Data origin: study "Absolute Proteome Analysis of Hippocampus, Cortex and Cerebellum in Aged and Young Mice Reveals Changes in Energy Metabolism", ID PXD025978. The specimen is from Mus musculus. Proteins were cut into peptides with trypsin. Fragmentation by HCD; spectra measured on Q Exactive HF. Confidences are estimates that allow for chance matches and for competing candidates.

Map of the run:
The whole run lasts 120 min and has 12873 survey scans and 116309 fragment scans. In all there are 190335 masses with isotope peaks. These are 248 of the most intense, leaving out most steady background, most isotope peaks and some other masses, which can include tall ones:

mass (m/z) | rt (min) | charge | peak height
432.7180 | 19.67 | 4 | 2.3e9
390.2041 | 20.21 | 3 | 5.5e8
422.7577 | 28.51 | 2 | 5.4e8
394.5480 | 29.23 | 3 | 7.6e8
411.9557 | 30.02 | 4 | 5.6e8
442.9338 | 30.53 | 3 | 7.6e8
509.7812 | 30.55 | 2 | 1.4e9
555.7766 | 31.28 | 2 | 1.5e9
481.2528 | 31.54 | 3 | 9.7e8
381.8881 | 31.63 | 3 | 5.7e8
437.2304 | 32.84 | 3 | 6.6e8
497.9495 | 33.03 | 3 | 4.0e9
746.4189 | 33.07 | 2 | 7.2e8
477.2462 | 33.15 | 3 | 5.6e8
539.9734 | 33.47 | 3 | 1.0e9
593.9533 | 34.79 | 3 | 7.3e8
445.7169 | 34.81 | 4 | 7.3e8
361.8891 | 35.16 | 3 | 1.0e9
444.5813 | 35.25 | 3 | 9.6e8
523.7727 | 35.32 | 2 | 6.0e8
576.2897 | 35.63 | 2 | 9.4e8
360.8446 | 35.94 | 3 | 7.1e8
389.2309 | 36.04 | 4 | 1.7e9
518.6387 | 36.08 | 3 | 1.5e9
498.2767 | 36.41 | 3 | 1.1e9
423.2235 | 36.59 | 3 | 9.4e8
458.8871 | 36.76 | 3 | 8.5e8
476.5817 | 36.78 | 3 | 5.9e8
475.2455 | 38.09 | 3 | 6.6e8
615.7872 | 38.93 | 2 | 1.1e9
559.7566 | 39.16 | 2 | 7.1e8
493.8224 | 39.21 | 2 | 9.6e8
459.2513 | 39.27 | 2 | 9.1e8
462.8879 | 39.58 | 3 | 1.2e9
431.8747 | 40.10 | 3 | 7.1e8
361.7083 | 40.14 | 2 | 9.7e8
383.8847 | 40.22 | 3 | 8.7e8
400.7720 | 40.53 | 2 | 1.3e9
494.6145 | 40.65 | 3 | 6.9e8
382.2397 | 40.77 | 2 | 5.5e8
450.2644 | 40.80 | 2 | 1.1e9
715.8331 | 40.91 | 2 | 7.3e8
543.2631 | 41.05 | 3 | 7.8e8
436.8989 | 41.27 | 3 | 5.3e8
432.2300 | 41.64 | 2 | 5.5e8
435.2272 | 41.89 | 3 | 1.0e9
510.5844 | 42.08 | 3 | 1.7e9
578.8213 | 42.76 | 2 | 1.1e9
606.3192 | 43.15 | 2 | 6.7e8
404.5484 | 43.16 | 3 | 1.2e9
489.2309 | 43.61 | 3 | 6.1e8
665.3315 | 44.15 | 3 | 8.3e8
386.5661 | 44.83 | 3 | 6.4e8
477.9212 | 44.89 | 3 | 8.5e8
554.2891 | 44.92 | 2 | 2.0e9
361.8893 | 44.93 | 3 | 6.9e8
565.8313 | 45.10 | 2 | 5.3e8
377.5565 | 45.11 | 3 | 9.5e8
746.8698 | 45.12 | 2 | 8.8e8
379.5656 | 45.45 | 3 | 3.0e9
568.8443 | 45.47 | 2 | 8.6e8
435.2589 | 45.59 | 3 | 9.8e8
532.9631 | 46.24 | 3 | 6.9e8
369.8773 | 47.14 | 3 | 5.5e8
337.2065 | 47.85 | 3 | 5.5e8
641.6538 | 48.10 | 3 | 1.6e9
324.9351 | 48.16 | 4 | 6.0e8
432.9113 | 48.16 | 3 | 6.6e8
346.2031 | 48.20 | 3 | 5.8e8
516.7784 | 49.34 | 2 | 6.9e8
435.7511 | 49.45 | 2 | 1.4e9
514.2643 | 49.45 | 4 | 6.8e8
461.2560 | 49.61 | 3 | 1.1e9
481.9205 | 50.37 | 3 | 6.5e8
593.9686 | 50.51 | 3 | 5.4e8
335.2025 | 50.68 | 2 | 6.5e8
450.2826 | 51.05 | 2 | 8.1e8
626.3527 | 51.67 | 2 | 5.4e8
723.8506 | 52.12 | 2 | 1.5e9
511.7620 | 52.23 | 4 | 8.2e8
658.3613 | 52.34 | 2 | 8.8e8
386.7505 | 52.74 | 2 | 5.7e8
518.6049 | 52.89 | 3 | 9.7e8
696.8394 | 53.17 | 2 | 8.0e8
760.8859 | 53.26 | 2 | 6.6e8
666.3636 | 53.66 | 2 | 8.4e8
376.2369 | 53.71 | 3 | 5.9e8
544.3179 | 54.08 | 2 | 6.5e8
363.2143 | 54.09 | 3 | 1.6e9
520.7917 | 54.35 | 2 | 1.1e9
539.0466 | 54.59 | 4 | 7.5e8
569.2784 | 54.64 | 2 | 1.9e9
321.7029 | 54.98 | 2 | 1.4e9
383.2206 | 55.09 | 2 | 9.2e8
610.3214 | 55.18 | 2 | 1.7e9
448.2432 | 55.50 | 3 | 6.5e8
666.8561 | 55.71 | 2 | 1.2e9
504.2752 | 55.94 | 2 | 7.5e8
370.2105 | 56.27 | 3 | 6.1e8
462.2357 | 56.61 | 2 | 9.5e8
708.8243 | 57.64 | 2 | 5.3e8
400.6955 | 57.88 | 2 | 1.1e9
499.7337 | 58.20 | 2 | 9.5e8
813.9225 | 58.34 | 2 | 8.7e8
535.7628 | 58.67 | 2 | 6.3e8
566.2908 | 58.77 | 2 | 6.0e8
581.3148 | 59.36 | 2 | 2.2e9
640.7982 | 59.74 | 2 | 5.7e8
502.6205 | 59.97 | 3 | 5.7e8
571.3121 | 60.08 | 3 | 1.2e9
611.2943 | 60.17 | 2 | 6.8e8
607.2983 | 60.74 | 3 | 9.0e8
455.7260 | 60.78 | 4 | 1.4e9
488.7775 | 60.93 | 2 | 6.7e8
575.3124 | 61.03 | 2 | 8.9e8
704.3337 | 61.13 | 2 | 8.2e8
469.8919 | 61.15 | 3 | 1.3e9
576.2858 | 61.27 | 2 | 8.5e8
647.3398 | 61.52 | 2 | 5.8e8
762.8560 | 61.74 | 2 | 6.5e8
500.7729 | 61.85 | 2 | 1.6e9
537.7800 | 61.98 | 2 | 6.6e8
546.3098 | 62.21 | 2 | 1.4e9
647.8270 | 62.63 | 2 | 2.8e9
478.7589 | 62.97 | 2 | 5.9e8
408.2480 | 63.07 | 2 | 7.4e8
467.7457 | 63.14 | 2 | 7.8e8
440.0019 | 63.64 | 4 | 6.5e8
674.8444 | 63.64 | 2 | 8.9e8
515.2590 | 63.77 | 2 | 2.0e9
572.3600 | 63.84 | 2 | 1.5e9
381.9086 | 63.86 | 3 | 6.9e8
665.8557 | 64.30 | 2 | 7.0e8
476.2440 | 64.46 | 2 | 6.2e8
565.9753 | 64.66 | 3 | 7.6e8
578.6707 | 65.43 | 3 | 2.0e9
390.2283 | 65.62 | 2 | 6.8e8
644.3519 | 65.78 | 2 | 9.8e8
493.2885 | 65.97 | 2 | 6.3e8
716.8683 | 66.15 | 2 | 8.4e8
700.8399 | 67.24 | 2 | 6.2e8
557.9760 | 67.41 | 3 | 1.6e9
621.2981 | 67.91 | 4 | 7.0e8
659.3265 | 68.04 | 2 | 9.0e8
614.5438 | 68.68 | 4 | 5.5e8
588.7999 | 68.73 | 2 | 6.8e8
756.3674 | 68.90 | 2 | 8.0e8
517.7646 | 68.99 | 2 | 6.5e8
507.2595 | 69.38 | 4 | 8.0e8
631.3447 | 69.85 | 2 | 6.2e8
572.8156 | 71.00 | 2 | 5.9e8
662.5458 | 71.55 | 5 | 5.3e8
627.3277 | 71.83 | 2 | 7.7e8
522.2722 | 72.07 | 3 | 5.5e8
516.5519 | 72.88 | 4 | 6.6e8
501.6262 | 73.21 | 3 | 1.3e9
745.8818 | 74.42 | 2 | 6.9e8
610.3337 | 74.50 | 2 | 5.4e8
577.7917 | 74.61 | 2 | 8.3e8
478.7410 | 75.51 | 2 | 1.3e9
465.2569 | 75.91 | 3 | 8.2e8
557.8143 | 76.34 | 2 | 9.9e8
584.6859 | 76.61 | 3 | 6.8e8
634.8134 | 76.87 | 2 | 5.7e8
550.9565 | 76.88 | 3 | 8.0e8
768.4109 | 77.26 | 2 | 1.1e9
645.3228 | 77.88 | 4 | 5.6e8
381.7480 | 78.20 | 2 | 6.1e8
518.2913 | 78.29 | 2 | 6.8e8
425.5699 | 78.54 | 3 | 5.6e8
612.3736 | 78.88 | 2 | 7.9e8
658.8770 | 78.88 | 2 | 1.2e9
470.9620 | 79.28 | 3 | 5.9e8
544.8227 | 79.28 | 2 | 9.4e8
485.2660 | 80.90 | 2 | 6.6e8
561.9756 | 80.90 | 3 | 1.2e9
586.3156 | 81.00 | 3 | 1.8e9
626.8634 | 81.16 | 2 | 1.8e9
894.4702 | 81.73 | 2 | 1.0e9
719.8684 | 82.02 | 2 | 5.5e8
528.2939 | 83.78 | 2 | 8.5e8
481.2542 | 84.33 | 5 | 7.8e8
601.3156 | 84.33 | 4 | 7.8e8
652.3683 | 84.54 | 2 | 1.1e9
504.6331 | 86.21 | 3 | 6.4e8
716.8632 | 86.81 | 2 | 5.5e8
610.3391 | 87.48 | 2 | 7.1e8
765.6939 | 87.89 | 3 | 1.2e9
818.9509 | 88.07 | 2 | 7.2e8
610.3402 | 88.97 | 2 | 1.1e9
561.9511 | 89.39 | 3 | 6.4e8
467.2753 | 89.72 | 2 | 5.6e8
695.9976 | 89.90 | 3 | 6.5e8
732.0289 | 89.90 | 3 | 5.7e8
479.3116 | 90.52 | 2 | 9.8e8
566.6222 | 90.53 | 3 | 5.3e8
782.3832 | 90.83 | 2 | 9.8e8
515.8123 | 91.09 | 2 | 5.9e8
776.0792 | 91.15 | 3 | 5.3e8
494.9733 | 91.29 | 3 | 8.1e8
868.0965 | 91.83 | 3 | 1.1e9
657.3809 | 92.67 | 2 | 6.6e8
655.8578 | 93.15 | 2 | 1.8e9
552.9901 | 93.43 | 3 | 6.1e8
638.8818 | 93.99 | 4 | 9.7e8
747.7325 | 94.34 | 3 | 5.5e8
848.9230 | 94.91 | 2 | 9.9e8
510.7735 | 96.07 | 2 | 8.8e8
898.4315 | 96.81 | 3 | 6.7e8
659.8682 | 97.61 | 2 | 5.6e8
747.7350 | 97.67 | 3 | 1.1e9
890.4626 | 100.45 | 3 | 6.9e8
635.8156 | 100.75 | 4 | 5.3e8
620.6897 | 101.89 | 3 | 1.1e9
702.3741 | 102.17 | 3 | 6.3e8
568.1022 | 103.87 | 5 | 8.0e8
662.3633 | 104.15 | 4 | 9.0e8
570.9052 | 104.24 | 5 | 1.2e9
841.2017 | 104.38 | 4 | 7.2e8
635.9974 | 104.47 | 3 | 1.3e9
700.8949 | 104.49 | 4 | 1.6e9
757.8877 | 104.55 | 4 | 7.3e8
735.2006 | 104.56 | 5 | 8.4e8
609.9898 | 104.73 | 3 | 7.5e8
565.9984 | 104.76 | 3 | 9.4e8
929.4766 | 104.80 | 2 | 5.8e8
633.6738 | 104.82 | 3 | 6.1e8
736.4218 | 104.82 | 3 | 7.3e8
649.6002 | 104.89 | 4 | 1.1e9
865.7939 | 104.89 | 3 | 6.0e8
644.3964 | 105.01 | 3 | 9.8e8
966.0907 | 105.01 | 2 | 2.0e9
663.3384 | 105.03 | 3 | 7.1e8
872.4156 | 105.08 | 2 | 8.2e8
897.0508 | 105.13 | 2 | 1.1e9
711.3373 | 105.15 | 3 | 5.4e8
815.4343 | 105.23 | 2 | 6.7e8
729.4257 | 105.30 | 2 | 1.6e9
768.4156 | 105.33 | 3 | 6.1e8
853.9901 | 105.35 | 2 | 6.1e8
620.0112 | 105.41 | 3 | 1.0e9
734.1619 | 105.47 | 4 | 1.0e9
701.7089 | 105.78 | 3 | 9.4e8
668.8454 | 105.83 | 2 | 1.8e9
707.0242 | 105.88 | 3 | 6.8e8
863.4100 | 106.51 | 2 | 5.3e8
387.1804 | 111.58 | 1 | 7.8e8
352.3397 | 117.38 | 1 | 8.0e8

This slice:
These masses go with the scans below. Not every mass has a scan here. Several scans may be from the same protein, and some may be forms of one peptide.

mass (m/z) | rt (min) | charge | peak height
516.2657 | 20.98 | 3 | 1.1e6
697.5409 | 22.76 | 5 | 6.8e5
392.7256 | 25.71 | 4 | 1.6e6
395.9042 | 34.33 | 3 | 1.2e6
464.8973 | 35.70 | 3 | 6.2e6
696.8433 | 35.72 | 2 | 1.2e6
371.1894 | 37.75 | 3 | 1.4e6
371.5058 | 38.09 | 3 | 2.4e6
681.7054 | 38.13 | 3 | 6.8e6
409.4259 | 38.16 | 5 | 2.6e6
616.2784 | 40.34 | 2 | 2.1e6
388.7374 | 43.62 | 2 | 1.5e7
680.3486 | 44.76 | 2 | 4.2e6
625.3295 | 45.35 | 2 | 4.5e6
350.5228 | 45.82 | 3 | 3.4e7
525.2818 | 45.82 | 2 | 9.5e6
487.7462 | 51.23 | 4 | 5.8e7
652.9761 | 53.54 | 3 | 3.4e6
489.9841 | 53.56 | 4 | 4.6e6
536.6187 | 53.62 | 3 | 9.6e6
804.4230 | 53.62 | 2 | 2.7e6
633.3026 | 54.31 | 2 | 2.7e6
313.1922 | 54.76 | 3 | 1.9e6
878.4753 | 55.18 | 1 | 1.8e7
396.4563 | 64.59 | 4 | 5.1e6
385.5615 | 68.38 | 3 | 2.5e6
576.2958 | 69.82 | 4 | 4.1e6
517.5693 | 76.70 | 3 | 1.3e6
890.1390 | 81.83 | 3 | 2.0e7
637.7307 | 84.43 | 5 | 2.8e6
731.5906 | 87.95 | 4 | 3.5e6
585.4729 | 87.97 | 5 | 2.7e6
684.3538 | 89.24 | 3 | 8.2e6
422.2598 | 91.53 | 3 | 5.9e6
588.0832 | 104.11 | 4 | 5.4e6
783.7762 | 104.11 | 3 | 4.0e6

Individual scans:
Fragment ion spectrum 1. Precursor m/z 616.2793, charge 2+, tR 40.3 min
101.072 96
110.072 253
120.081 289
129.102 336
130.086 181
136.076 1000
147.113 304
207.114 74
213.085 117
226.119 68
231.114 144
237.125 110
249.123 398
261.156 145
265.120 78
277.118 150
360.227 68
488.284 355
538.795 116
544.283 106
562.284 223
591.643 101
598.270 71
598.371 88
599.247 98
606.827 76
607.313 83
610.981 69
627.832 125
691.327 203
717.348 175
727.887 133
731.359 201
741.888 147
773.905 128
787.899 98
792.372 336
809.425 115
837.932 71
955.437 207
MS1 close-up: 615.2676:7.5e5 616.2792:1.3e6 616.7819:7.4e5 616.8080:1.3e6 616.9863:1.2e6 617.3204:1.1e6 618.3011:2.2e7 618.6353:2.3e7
Peak assignments: {"120.081": "imm F", "129.102": "y1-H2O", "130.086": "y1-NH3", "136.076": "imm Y", "147.113": "y1", "237.125": "int. YT-CO", "249.123": "a2", "261.156": "y2", "265.120": "int. YT", "277.118": "b2", "360.227": "y3", "562.284": "y5", "691.327": "y6", "792.372": "y7", "955.437": "y8"}
Rank 1: EFYTESDVNK (prob. 99%)

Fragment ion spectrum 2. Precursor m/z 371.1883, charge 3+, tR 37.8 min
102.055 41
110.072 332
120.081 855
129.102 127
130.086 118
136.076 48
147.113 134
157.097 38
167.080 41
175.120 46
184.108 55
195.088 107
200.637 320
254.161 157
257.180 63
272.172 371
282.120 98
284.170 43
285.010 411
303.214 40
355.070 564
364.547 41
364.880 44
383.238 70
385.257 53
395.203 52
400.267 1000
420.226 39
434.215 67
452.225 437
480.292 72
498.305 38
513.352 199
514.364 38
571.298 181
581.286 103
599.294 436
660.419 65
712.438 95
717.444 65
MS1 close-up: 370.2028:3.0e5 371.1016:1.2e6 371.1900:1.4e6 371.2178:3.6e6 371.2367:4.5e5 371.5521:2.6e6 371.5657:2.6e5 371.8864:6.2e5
Peak assignments: {"110.072": "imm H", "120.081": "imm F", "129.102": "y1-H2O", "130.086": "y1-NH3", "147.113": "y1", "284.170": "y2", "383.238": "y3", "420.226": "y7²⁺", "480.292": "y4"}
Rank 1: GQSPFDPVHK (prob. 80%); alternatively something unlisted (prob. 20%)

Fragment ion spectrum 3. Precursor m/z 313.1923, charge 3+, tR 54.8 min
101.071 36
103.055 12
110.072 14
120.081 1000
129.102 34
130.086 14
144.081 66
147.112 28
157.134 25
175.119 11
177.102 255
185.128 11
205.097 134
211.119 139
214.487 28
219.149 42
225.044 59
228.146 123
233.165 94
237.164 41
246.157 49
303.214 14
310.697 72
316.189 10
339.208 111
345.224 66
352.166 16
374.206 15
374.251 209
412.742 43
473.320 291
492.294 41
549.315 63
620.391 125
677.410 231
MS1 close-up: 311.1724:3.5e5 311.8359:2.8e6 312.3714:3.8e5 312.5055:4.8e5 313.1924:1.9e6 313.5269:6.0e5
Peak assignments: {"120.081": "imm F", "129.102": "y1-H2O", "130.086": "y1-NH3", "147.112": "y1", "177.102": "int. FG-CO", "205.097": "int. FG", "228.146": "int. AR", "233.165": "a2", "237.164": "y4²⁺", "303.214": "y2", "310.697": "y5²⁺", "339.208": "y6²⁺", "352.166": "int. FGF", "374.251": "y3", "412.742": "y7²⁺", "473.320": "y4", "620.391": "y5", "677.410": "y6"}
Rank 1: LFGFVARK (prob. 99%)

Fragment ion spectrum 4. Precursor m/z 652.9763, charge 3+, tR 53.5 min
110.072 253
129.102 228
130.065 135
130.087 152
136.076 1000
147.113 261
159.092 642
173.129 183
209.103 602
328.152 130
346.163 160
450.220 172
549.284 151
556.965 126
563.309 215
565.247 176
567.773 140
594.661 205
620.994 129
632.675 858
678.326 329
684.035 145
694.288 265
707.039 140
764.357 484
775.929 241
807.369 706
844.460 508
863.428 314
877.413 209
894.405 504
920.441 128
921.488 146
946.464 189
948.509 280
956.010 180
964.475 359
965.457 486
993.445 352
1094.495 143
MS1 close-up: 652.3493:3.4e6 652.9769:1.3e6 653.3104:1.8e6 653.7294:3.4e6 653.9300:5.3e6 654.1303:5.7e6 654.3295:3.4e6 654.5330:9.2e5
Peak assignments: {"129.102": "y1-H2O", "130.087": "y1-NH3", "136.076": "imm Y", "147.113": "y1", "159.092": "imm W", "173.129": "a2", "549.284": "y4", "678.326": "y5", "764.357": "b6", "807.369": "y6", "863.428": "b7", "946.464": "b8-H2O", "964.475": "b8", "993.445": "y7", "1094.495": "y8"}
Rank 1: VTERYDVTWEEMRDK (prob. 99%)

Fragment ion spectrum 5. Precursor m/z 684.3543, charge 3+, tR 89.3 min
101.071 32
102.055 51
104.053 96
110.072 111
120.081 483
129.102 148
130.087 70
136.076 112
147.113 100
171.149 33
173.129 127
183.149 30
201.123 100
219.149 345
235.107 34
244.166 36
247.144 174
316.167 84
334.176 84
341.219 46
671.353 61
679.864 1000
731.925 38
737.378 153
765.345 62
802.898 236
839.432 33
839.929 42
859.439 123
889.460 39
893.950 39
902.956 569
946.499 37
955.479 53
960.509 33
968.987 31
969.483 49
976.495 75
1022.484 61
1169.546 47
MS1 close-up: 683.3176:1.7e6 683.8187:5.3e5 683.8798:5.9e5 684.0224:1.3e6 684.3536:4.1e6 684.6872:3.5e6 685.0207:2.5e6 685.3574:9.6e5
Peak assignments: {"102.055": "imm E", "104.053": "imm M", "120.081": "imm F", "173.129": "int. SL-CO", "201.123": "int. SL", "219.149": "a2", "235.107": "int. FS", "247.144": "b2", "316.167": "b3-H2O", "334.176": "b3", "671.353": "y12-NH3²⁺", "679.864": "y12²⁺", "737.378": "y13²⁺", "802.898": "y14²⁺", "859.439": "y15²⁺", "893.950": "y16-H2O²⁺", "902.956": "y16²⁺", "976.495": "y17²⁺"}
Rank 1: VFSLMDPNSPERVAFVSR (prob. 90%)

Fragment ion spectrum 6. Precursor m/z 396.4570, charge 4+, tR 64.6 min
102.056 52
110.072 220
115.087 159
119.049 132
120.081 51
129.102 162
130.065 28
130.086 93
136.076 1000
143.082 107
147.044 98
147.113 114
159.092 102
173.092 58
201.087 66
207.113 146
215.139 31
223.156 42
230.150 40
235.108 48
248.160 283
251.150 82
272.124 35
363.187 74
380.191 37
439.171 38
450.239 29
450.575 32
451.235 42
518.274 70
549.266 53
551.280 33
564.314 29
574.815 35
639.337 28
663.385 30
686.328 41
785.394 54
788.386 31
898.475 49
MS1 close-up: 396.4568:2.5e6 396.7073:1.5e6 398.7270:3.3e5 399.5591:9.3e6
Peak assignments: {"102.056": "imm E", "129.102": "y1-H2O", "130.086": "y1-NH3", "136.076": "imm Y", "147.113": "y1", "207.113": "b4-H2O²⁺", "272.124": "int. DVG", "450.239": "y4-H2O", "451.235": "b8²⁺", "788.386": "b7"}
Rank 1: KSQSIDEIDVGTYK (prob. 60%); alternatively something unlisted (prob. 40%)

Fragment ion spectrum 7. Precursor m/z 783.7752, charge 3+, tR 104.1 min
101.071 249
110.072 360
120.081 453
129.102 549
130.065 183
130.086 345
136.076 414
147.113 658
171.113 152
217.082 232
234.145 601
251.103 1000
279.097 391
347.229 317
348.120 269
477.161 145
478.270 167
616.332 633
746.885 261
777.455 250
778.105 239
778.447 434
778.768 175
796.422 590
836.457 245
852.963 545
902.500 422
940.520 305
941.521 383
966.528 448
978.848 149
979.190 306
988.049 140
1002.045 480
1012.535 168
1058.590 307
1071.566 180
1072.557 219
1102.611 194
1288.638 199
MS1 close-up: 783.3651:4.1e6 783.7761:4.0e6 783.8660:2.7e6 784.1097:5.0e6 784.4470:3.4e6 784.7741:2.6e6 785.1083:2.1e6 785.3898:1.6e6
Peak assignments: {"101.071": "imm Q", "120.081": "imm F", "129.102": "y1-H2O", "130.086": "y1-NH3", "147.113": "y1", "217.082": "int. TD", "234.145": "y2", "347.229": "y3", "616.332": "b10²⁺", "746.885": "b12²⁺", "778.105": "p-NH3³⁺", "796.422": "b13²⁺", "852.963": "b14²⁺", "902.500": "b15²⁺", "966.528": "b16²⁺", "1002.045": "b17²⁺", "1058.590": "b18²⁺"}
Rank 1: FNRLNRLTTDFNVIVQALSK (prob. 90%)

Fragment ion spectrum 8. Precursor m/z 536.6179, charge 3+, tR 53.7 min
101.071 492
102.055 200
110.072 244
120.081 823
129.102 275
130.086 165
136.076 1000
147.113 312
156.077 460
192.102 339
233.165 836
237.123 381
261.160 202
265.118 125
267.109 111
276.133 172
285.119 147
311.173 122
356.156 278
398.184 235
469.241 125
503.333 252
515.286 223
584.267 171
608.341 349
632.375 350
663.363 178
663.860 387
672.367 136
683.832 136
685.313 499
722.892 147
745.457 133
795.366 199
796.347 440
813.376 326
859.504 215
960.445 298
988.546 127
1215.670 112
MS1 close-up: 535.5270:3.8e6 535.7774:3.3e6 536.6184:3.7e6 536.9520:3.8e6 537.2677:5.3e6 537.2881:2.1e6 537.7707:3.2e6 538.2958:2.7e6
Peak assignments: {"101.071": "imm Q", "102.055": "imm E", "129.102": "y1-H2O", "130.086": "y1-NH3", "136.076": "imm Y", "147.113": "y1", "237.123": "a2", "265.118": "b2", "503.333": "y4", "608.341": "y11²⁺", "632.375": "y5", "663.363": "y12-H2O²⁺", "663.860": "y12-NH3²⁺", "672.367": "y12²⁺", "722.892": "y13²⁺", "745.457": "y6", "859.504": "y7", "988.546": "y8", "1215.670": "y11"}
Rank 1: YTQGGLENLELSRK (prob. 99%)

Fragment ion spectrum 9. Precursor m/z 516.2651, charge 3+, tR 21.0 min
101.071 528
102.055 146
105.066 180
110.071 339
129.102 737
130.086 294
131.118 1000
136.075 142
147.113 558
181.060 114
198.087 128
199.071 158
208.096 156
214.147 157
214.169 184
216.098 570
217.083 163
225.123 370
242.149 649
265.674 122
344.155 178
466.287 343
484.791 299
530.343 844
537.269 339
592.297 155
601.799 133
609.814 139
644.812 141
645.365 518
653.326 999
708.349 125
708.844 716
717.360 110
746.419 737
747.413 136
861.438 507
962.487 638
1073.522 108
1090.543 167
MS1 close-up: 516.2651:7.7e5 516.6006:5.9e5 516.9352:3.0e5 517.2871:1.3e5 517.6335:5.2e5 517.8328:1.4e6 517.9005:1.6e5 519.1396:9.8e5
Peak assignments: {"101.071": "imm Q", "129.102": "y1-H2O", "130.086": "y1-NH3", "147.113": "y1", "198.087": "int. QS-H2O", "199.071": "int. TD-H2O", "216.098": "int. QS", "217.083": "int. TD", "225.123": "b2-NH3", "242.149": "b2", "265.674": "y5²⁺", "344.155": "int. QSQ", "530.343": "y5", "537.269": "y10-NH3²⁺", "609.814": "y11²⁺", "644.812": "y12-NH3²⁺", "645.365": "y6", "653.326": "y12²⁺", "708.349": "y13-H2O²⁺", "708.844": "y13-NH3²⁺", "717.360": "y13²⁺", "746.419": "y7", "861.438": "y8", "962.487": "y9", "1073.522": "y10-NH3", "1090.543": "y10"}
Rank 1: LQSQQTDTDGGRLK (prob. 99%)

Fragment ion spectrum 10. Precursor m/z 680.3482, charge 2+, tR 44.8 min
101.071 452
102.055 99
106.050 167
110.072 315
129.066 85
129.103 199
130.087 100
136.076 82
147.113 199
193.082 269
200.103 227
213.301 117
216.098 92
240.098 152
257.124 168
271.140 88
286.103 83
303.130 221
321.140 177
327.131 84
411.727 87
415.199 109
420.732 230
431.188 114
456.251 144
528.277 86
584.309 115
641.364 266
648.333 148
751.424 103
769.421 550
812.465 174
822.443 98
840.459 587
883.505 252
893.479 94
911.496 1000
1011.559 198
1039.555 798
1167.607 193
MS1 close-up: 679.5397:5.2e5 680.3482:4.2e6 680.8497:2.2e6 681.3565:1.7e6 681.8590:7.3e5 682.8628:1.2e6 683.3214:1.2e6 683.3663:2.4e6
Peak assignments: {"101.071": "imm Q", "102.055": "a1", "106.050": "y1", "193.082": "y2", "200.103": "int. QA", "216.098": "int. QS", "257.124": "int. QQ", "271.140": "int. QAA", "303.130": "y3-H2O", "321.140": "y3", "411.727": "b7-H2O²⁺", "420.732": "b7²⁺", "431.188": "y4-H2O", "456.251": "b8²⁺", "528.277": "b4", "584.309": "b10²⁺", "641.364": "b5", "769.421": "b6", "812.465": "a7", "822.443": "b7-H2O", "840.459": "b7", "883.505": "a8", "893.479": "b8-H2O", "911.496": "b8", "1011.559": "a9", "1039.555": "b9", "1167.607": "b10"}
Rank 1: EERLLQAAQQSS (prob. 99%)

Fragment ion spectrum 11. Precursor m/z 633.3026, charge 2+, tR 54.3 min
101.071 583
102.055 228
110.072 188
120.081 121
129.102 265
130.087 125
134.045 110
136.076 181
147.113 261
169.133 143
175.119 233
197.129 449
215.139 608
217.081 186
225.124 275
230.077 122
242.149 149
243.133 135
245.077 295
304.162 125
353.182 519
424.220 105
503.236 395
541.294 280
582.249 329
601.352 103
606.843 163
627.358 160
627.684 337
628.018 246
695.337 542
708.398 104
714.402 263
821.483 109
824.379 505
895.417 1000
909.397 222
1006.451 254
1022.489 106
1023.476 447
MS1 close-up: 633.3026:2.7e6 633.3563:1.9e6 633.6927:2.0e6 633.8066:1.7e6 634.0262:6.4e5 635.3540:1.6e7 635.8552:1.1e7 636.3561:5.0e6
Peak assignments: {"101.071": "imm Q", "102.055": "a1", "134.045": "y1", "136.076": "imm Y", "215.139": "a2", "225.124": "b2-H2O", "242.149": "int. LQ", "243.133": "b2", "245.077": "y2-H2O", "353.182": "b3-H2O", "424.220": "b4-H2O", "503.236": "y8-H2O²⁺", "582.249": "y4", "695.337": "y5", "824.379": "y6", "895.417": "y7", "1006.451": "y8-NH3", "1023.476": "y8"}
Rank 1: ELQAEIRYED (prob. 99%)

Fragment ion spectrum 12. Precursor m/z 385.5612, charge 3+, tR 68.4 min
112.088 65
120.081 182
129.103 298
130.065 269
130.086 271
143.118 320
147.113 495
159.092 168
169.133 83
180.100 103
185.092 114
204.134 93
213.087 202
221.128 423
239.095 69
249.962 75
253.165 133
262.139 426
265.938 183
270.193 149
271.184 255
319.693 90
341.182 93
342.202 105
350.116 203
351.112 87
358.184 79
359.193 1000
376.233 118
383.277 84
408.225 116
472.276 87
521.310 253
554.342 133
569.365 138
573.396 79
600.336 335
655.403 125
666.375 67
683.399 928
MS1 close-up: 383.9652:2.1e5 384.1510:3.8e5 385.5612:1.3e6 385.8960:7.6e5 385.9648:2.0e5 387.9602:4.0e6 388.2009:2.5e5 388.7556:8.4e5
Peak assignments: {"112.088": "imm R-NH3", "129.103": "y1-H2O", "130.086": "y1-NH3", "147.113": "y1", "159.092": "imm W", "180.100": "y3²⁺", "185.092": "int. PD-CO", "213.087": "int. PD", "253.165": "b2-NH3", "262.139": "y2", "270.193": "b2", "341.182": "y3-H2O", "342.202": "b5²⁺", "359.193": "y3", "383.277": "b3", "472.276": "y4", "655.403": "a5", "666.375": "b5-NH3", "683.399": "b5"}
Rank 1: LRLWNIPDK (prob. 99%)

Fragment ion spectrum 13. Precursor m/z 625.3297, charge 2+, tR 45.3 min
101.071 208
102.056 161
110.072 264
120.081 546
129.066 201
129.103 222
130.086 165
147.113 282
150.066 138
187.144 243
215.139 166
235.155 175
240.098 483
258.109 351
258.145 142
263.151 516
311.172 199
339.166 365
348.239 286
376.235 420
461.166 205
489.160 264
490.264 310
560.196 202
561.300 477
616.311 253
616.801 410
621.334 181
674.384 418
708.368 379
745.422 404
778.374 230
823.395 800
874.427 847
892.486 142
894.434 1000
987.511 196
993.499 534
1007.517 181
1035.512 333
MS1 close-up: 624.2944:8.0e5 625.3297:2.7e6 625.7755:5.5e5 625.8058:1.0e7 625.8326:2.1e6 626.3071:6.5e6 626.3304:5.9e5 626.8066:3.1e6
Peak assignments: {"129.103": "y1-H2O", "130.086": "y1-NH3", "147.113": "y1", "187.144": "a2", "215.139": "b2", "874.427": "y7-NH3", "1035.512": "y9"}
Rank 1: LTGSSLDRWSK (prob. 55%); alternatively LTEKMKDEQK (prob. 15%); alternatively something unlisted (prob. 30%)
Probably co-isolated: QDDFALASQQK/2 at m/z 625.80, with y4 490.264, y5 561.300, y6 674.384, y7 745.422, y8 892.486, y9 1007.517

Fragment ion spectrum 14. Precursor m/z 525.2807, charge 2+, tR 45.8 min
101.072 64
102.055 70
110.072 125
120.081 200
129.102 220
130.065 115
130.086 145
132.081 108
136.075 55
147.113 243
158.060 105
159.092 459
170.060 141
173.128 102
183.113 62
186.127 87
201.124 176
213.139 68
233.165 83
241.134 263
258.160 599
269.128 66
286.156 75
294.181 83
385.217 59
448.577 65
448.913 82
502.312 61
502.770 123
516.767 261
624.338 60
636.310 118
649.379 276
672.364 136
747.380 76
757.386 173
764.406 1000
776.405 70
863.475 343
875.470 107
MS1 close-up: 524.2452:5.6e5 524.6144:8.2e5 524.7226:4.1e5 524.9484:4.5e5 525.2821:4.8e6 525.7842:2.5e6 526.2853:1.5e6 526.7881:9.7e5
Peak assignments: {"120.081": "imm F", "129.102": "y1-H2O", "130.086": "y1-NH3", "147.113": "y1", "159.092": "imm W", "201.124": "y2-NH3", "258.160": "a2", "286.156": "b2", "502.312": "y5", "516.767": "p-NH3²⁺", "649.379": "y6", "747.380": "y7-NH3", "757.386": "b6-H2O", "764.406": "y7", "863.475": "y8"}
Rank 1: WVDFARGAK (prob. 99%)

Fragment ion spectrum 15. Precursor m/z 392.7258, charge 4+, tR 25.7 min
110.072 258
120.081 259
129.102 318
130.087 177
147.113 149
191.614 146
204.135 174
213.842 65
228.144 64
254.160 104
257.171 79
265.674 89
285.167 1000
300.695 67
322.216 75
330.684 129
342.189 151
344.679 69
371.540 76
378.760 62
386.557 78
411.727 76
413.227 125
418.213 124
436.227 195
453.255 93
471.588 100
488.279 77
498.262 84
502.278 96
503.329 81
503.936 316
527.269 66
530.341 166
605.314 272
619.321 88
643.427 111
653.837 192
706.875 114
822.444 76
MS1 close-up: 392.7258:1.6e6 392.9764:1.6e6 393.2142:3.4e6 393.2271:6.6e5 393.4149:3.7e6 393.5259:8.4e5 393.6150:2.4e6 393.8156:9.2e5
Peak assignments: {"129.102": "y1-H2O", "130.087": "y1-NH3", "147.113": "y1", "228.144": "b2", "265.674": "y4²⁺", "322.216": "y5²⁺", "342.189": "b3", "378.760": "y6²⁺", "413.227": "b4", "527.269": "b5", "530.341": "y4", "643.427": "y5"}
Rank 1: ARNANNGNLLLRNK (prob. 99%)

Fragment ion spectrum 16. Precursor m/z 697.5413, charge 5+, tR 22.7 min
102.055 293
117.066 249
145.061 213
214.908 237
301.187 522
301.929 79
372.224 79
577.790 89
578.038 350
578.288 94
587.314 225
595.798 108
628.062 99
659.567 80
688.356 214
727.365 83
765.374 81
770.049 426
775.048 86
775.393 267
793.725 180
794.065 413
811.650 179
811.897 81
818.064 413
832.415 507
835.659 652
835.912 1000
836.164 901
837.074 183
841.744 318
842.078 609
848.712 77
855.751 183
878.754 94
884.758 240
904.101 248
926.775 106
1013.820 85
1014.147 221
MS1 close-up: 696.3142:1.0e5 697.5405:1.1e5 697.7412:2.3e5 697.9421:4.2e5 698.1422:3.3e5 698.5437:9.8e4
Peak assignments: {"102.055": "imm E", "117.066": "a2", "145.061": "b2", "301.187": "y3", "372.224": "y4", "587.314": "y6", "688.356": "y7", "775.048": "b24³⁺", "775.393": "y8", "818.064": "b25³⁺", "832.415": "y9", "841.744": "b26³⁺", "842.078": "b26³⁺ M+1", "884.758": "b27³⁺"}
Rank 1: GSPGQREAGPEGAHGRPRQTAPGAEAEGSTSQAPGK (prob. 90%)

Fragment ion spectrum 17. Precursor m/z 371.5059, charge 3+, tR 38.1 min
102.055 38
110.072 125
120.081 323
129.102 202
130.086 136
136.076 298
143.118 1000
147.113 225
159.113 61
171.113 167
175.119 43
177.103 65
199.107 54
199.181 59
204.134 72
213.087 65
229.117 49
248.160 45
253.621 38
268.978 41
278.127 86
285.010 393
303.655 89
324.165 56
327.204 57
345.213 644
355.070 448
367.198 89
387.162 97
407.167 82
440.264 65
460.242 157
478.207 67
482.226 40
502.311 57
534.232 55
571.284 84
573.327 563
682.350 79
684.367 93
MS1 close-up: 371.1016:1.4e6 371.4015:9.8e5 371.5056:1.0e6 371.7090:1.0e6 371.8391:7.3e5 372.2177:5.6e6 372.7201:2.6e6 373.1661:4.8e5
Peak assignments: {"120.081": "imm F", "129.102": "y1-H2O", "130.086": "y1-NH3", "136.076": "imm Y", "147.113": "y1", "204.134": "y2", "367.198": "y3", "387.162": "b3", "482.226": "y4", "534.232": "b4"}
Rank 1: DDRFPDYGK (prob. 99%)

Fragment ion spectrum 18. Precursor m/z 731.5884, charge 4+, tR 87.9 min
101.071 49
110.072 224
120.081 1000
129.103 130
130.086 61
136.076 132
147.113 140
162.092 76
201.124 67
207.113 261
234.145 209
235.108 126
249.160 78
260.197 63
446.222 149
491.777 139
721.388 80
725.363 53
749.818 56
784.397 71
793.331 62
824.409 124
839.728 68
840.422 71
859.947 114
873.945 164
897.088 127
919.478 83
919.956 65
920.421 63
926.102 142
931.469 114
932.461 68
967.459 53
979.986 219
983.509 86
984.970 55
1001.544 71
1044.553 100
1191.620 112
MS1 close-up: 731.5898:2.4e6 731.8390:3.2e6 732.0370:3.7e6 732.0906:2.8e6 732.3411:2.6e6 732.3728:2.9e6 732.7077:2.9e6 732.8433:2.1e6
Peak assignments: {"101.071": "imm Q", "110.072": "imm H", "120.081": "imm F", "129.103": "y1-H2O", "130.086": "y1-NH3", "147.113": "y1", "207.113": "a2", "235.108": "b2", "260.197": "y2", "721.388": "y12²⁺", "725.363": "y18³⁺", "784.397": "y7", "839.728": "y21³⁺", "897.088": "y23³⁺", "926.102": "y24³⁺", "931.469": "y8", "1044.553": "y9", "1191.620": "y10"}
Rank 1: FSGDLDDQTCREDLHFLFSNHGEIK (prob. 90%)

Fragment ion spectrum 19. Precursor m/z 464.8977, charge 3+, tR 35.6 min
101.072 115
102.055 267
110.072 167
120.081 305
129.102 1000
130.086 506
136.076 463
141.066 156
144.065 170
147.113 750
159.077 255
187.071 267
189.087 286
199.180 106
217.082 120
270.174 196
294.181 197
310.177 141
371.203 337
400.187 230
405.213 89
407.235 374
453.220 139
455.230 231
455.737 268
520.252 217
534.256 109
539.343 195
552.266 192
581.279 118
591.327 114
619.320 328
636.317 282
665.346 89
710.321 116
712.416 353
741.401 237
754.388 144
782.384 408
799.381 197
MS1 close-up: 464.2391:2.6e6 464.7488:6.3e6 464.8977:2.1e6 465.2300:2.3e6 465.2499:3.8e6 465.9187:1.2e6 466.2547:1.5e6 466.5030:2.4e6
Peak assignments: {"101.072": "imm Q", "102.055": "a1", "120.081": "imm F", "129.102": "y1-H2O", "130.086": "y1-NH3", "147.113": "y1", "159.077": "a2", "187.071": "b2", "294.181": "y2", "405.213": "y3-H2O", "453.220": "b4-H2O", "534.256": "y4-H2O", "552.266": "y4", "581.279": "b5-H2O", "665.346": "y5", "710.321": "b6-H2O"}
Rank 1: EGQRQELEEFK (prob. 99%)

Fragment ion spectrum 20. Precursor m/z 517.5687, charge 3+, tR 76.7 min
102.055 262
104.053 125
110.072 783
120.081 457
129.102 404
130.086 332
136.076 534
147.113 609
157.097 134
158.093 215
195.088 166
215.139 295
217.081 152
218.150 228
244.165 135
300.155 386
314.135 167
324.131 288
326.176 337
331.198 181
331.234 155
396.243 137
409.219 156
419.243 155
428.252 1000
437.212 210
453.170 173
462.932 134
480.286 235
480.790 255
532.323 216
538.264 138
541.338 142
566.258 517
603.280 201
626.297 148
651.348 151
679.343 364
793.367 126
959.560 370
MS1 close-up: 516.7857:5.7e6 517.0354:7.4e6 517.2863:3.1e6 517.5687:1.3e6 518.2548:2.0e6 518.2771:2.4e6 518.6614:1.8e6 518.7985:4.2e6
Peak assignments: {"104.053": "imm M", "120.081": "imm F", "129.102": "y1-H2O", "130.086": "y1-NH3", "136.076": "imm Y", "147.113": "y1", "158.093": "a2", "679.343": "y5", "793.367": "y6"}
Rank 1: NAFDYFNNMRMK (prob. 90%)

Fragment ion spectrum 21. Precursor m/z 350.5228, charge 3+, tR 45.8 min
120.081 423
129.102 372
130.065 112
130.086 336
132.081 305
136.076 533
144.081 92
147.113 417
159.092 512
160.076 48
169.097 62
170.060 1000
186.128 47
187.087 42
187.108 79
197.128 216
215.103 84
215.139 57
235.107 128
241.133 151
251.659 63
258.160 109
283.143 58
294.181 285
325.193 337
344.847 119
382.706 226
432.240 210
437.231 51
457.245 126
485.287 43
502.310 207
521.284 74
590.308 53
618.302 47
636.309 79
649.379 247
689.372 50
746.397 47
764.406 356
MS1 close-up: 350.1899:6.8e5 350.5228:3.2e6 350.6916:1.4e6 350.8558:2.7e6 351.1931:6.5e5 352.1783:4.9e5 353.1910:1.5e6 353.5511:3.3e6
Same neutral mass as scan 14, in a different charge state and at about the same time. The peaks in common include scan 14's y1, y5, y6 and y7.
Peak assignments: {"120.081": "imm F", "129.102": "y1-H2O", "130.086": "y1-NH3", "147.113": "y1", "159.092": "imm W", "187.108": "int. VD-CO", "215.103": "int. VD", "251.659": "y5²⁺", "258.160": "a2", "325.193": "y6²⁺", "344.847": "p-NH3³⁺", "382.706": "y7²⁺", "432.240": "y8²⁺", "485.287": "y5-NH3", "502.310": "y5", "649.379": "y6", "746.397": "y7-H2O", "764.406": "y7"}
Rank 1: WVDFARGAK (prob. 99%)

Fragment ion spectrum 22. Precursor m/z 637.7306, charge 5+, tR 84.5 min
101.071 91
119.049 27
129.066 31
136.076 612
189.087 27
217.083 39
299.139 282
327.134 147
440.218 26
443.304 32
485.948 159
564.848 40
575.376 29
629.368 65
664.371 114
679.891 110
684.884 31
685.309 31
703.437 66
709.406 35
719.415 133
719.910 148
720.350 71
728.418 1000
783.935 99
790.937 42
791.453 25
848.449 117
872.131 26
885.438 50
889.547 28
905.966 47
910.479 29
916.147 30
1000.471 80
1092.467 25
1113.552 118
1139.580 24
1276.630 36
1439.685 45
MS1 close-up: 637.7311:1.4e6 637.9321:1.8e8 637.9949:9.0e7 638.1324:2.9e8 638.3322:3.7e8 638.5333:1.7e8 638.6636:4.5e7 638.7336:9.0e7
Peak assignments: none made
Rank 1: unassigned

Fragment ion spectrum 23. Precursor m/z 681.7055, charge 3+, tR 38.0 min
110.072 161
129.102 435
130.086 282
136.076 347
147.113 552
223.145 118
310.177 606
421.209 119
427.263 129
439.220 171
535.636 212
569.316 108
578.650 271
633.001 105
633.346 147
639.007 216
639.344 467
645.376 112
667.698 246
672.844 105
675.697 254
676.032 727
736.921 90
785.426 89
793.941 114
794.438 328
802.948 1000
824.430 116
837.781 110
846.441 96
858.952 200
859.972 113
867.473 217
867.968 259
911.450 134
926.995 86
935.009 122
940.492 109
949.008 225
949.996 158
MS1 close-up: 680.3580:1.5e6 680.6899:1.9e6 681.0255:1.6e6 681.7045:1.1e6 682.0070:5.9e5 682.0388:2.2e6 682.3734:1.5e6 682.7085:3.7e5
Peak assignments: {"129.102": "y1-H2O", "130.086": "y1-NH3", "136.076": "imm Y", "147.113": "y1", "310.177": "y2", "421.209": "y3-H2O", "427.263": "b7²⁺", "439.220": "y3", "645.376": "b11²⁺", "675.697": "p-H2O³⁺", "676.032": "p-NH3³⁺", "736.921": "b13-NH3²⁺", "793.941": "b14-H2O²⁺", "794.438": "b14-NH3²⁺", "802.948": "b14²⁺", "858.952": "b15-NH3²⁺", "867.473": "b15²⁺", "867.968": "b15²⁺ M+1", "940.492": "b16-NH3²⁺", "949.008": "b16²⁺"}
Rank 1: IRRSPSRPLPEVTDEYK (prob. 90%)

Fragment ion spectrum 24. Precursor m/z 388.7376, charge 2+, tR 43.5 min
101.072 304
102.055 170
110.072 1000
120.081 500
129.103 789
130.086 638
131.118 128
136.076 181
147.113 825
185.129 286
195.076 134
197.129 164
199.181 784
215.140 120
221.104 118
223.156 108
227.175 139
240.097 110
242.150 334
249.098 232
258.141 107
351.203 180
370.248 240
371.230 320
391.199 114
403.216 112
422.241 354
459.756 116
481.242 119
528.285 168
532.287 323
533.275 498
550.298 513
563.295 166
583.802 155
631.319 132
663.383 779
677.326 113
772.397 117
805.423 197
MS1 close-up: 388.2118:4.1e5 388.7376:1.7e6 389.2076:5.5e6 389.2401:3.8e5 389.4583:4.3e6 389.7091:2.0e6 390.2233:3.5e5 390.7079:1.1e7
Peak assignments: {"101.072": "imm Q", "120.081": "imm F", "129.103": "y1-H2O", "130.086": "y1-NH3", "147.113": "y1", "199.181": "a2", "227.175": "b2", "242.150": "int. LQ", "351.203": "y3", "422.241": "y4", "533.275": "y5-NH3", "550.298": "y5", "663.383": "y6"}
Rank 1: ILQAGFK (prob. 90%)

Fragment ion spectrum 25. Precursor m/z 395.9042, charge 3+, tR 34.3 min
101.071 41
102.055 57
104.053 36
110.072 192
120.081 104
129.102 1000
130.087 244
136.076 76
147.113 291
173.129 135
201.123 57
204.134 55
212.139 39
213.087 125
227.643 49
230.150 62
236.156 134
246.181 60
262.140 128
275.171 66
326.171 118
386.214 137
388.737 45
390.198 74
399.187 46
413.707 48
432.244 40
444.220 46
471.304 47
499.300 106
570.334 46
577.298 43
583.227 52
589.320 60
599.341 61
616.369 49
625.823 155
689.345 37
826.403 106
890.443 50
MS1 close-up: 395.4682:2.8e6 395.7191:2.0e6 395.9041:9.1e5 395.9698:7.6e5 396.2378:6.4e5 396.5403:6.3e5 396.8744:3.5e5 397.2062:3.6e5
Peak assignments: {"101.071": "imm Q", "102.055": "imm E", "129.102": "y1-H2O", "130.087": "y1-NH3", "147.113": "y1", "246.181": "y2", "386.214": "b3", "471.304": "a4", "499.300": "b4", "570.334": "b5", "599.341": "y5-NH3", "616.369": "y5"}
Rank 1: TRQIAQEIVK (prob. 99%)

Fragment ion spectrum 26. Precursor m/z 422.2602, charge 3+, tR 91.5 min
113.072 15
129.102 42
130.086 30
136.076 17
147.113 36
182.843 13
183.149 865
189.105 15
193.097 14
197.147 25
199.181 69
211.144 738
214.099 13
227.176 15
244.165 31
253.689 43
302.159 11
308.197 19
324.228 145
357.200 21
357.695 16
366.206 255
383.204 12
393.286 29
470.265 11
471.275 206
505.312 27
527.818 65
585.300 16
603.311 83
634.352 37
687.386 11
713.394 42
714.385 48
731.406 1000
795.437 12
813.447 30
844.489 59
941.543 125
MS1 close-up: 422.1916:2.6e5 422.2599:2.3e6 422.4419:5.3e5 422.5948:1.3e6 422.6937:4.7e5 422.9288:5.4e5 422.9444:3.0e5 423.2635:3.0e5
Peak assignments: {"129.102": "y1-H2O", "130.086": "y1-NH3", "147.113": "y1", "199.181": "a2", "227.176": "b2", "324.228": "b3", "471.275": "y8²⁺", "844.489": "y7", "941.543": "y8"}
Rank 1: LLPPQEILVDK (prob. 80%); alternatively something unlisted (prob. 20%)

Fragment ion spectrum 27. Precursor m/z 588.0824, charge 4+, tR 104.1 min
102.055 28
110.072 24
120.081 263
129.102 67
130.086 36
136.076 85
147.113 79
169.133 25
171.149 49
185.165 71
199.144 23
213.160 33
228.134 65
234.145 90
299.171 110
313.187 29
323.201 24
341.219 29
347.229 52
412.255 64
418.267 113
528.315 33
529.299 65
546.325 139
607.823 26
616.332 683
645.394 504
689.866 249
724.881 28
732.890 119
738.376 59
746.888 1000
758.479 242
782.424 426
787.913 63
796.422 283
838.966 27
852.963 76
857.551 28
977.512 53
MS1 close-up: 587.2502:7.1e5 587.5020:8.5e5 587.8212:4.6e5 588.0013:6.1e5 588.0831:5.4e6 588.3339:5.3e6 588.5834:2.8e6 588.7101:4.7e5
Same neutral mass as scan 7, at another charge and at about the same time. Shared peaks include that scan's b10²⁺, b12²⁺, b13²⁺, b14²⁺, y1, y2 and y3.
Peak assignments: {"120.081": "imm F", "129.102": "y1-H2O", "130.086": "y1-NH3", "147.113": "y1", "185.165": "int. VI-CO", "213.160": "int. VI", "228.134": "int. LN", "234.145": "y2", "299.171": "int. VQA", "313.187": "int. QAL", "323.201": "y6²⁺", "341.219": "int. IVQ", "347.229": "y3", "412.255": "int. IVQA", "418.267": "y4", "528.315": "y5-H2O", "529.299": "y5-NH3", "546.325": "y5", "607.823": "b10-NH3²⁺", "616.332": "b10²⁺", "645.394": "y6", "689.866": "b11²⁺", "738.376": "b12-NH3²⁺", "746.888": "b12²⁺", "758.479": "y7", "787.913": "b13-NH3²⁺", "796.422": "b13²⁺", "852.963": "b14²⁺", "857.551": "y8"}
Rank 1: FNRLNRLTTDFNVIVQALSK (prob. 99%)

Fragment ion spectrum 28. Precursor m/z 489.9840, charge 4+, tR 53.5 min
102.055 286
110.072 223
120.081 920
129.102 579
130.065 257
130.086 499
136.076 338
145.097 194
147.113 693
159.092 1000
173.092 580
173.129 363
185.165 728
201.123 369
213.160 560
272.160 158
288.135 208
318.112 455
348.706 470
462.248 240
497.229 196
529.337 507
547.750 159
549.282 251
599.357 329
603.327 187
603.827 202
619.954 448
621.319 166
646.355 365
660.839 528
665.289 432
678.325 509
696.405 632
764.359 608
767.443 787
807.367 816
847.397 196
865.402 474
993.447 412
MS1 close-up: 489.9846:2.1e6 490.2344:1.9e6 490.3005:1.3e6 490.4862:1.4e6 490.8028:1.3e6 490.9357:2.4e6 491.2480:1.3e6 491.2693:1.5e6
The same neutral mass as scan 4, at another charge and at about the same time. Recurring here: scan 4's b6, y1, y4, y5, y6 and y7.
Peak assignments: {"102.055": "imm E", "129.102": "y1-H2O", "130.086": "y1-NH3", "136.076": "imm Y", "147.113": "y1", "159.092": "imm W", "173.129": "a2", "201.123": "b2", "497.229": "y7²⁺", "547.750": "y8²⁺", "549.282": "y4", "619.954": "y14³⁺", "678.325": "y5", "764.359": "b6", "807.367": "y6", "993.447": "y7"}
Rank 1: VTERYDVTWEEMRDK (prob. 99%)

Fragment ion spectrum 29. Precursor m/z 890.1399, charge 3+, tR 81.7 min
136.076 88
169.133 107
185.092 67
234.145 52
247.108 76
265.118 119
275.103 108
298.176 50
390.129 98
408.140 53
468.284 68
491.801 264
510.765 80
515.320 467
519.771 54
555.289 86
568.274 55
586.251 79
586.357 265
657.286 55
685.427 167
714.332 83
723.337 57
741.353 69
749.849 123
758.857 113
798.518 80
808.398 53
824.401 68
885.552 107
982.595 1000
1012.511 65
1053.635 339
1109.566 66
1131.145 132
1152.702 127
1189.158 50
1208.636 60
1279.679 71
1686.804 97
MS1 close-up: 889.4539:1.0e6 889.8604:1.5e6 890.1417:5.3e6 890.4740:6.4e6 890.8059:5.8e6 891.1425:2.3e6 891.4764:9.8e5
Peak assignments: {"136.076": "imm Y", "185.092": "int. PS", "234.145": "y2", "265.118": "a2", "275.103": "b2-H2O", "298.176": "int. PSL", "390.129": "b3-H2O", "408.140": "b3", "468.284": "int. PSLVA", "491.801": "y10²⁺", "515.320": "y5", "586.251": "b5-H2O", "586.357": "y6", "657.286": "b6-H2O", "685.427": "y7", "714.332": "b13-H2O²⁺", "723.337": "b13²⁺", "749.849": "b14-H2O²⁺", "758.857": "b14²⁺", "798.518": "y8", "808.398": "b15²⁺", "885.552": "y9", "982.595": "y10", "1053.635": "y11", "1131.145": "y23²⁺", "1152.702": "y12", "1686.804": "b16"}
Rank 1: EYDPVAARQGQETAVAPSLVAPALSK (prob. 90%)

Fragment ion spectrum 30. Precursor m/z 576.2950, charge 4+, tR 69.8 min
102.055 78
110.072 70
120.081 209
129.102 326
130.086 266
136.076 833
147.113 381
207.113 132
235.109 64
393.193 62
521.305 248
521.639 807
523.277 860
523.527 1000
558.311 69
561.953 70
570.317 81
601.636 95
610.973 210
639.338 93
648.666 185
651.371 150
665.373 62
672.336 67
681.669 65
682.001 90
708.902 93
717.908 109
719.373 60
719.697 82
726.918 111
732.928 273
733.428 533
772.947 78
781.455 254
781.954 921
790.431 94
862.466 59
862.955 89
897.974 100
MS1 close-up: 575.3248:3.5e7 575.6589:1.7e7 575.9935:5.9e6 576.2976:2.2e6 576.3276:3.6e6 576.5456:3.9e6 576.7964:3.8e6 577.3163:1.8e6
Peak assignments: {"120.081": "imm F", "129.102": "y1-H2O", "130.086": "y1-NH3", "136.076": "imm Y", "147.113": "y1", "207.113": "a2", "235.109": "b2", "665.373": "y6", "862.466": "y15²⁺", "897.974": "y16²⁺"}
Rank 1: YASWAANQINRAYQFAGRSK (prob. 85%); alternatively something unlisted (prob. 15%)

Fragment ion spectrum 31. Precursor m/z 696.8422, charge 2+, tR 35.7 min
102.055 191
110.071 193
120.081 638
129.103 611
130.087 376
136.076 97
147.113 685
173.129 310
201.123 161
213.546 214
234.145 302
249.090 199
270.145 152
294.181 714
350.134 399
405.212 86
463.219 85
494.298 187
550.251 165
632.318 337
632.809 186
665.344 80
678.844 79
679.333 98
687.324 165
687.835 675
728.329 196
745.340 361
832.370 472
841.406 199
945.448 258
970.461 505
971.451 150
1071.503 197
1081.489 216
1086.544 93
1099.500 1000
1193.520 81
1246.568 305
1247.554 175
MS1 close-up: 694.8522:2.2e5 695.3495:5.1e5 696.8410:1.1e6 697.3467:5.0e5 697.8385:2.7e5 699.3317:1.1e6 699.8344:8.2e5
Same neutral mass as scan 19, in a different charge state and at about the same time. The peaks in common include scan 19's y1, y2 and y5.
Peak assignments: {"102.055": "a1", "120.081": "imm F", "129.103": "y1-H2O", "130.087": "y1-NH3", "147.113": "y1", "294.181": "y2", "405.212": "y3-H2O", "550.251": "b9²⁺", "632.318": "y10²⁺", "665.344": "y5", "687.835": "p-H2O²⁺", "728.329": "b6", "841.406": "b7", "970.461": "b8", "1071.503": "a9", "1081.489": "b9-H2O", "1099.500": "b9", "1246.568": "b10"}
Rank 1: EGQRQELEEFK (prob. 99%)

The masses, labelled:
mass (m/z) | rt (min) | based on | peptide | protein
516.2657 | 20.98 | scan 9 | LQSQQTDTDGGRLK | Wdr44
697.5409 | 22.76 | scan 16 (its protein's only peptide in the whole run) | GSPGQREAGPEGAHGRPRQTAPGAEAEGSTSQAPGK | Txlna (rests on one peptide)
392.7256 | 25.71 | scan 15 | ARNANNGNLLLRNK | Ssb
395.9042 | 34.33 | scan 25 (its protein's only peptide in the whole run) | TRQIAQEIVK | Ksr2 (rests on one peptide)
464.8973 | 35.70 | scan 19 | EGQRQELEEFK | Pet100
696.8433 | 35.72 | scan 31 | EGQRQELEEFK | Pet100
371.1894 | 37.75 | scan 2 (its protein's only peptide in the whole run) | GQSPFDPVHK (uncertain) | Sema4a, if the peptide is right (rests on one peptide)
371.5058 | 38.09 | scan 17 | DDRFPDYGK | Tns1 (or a close relative)
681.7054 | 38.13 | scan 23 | IRRSPSRPLPEVTDEYK | Ssb
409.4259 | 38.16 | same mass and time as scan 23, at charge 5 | IRRSPSRPLPEVTDEYK | Ssb
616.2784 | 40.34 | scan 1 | EFYTESDVNK | Adcy2
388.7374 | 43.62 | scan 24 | ILQAGFK | Mapre1
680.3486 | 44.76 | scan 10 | EERLLQAAQQSS | Pet100
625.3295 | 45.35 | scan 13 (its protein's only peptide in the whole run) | LTGSSLDRWSK (uncertain) | Uncharacterized protein KIAA0825 homolog (Q3UPC7), if the peptide is right (rests on one peptide)
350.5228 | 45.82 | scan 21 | WVDFARGAK | Ssb
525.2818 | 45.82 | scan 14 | WVDFARGAK | Ssb
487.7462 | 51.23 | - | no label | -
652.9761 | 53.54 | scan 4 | VTERYDVTWEEMRDK | Emc2
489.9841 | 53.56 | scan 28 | VTERYDVTWEEMRDK | Emc2
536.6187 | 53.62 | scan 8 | YTQGGLENLELSRK | Emc2
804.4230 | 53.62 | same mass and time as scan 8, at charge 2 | YTQGGLENLELSRK | Emc2
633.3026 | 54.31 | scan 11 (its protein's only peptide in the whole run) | ELQAEIRYED | Protein C19orf12 homolog (Q8WUR0) (rests on one peptide)
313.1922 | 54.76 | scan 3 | LFGFVARK | Tns1
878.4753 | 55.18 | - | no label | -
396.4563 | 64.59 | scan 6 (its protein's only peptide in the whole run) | KSQSIDEIDVGTYK (uncertain) | Lrrc7, if the peptide is right (rests on one peptide)
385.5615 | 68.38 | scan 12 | LRLWNIPDK | Wdr44
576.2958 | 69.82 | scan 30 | YASWAANQINRAYQFAGRSK | Emc2
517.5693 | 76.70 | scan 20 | NAFDYFNNMRMK | Wdr44
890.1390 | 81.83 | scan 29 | EYDPVAARQGQETAVAPSLVAPALSK | Mapre1
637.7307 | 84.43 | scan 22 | no label | -
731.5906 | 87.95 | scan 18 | FSGDLDDQTCREDLHFLFSNHGEIK | Ssb
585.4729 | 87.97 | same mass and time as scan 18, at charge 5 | FSGDLDDQTCREDLHFLFSNHGEIK | Ssb
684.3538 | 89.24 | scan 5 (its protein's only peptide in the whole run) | VFSLMDPNSPERVAFVSR | Get4 (rests on one peptide)
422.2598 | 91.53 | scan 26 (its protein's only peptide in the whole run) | LLPPQEILVDK (uncertain) | Ryr3, if the peptide is right (rests on one peptide)
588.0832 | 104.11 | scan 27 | FNRLNRLTTDFNVIVQALSK | Ssb
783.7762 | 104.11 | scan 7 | FNRLNRLTTDFNVIVQALSK | Ssb

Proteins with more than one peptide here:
- Scans 3 and 17: 2 peptides of Tensin-1 (Tns1, E9Q0S6). These scans cover residues 462-470 and 1842-1849 of its 1888 residues. 1 of the peptides could also come from a close relative.
- Scans 4, 8, 28 and 30: 3 peptides of ER membrane protein complex subunit 2 (Emc2, Q9CRD2). These scans cover residues 4-18, 200-213 and 256-275 of its 297 residues.
- Scans 7, 14, 15, 18, 21, 23 and 27: 5 peptides of Lupus La protein homolog (Ssb, P32067). These scans cover residues 55-74, 89-105, 235-268 and 285-298 of its 415 residues.
- Scans 9, 12 and 20: 3 peptides of WD repeat-containing protein 44 (Wdr44, Q6NVE8). These scans cover residues 411-424, 544-555 and 674-682 of its 915 residues.
- Scans 10, 19 and 31: 2 peptides of Protein PET100 homolog, mitochondrial (Pet100, P0DJE0). These scans cover residues 47-57 and 65-76 of its 76 residues.
- Scans 24 and 29: 2 peptides of Microtubule-associated protein RP/EB family member 1 (Mapre1, Q61166). These scans cover residues 77-83 and 123-148 of its 268 residues.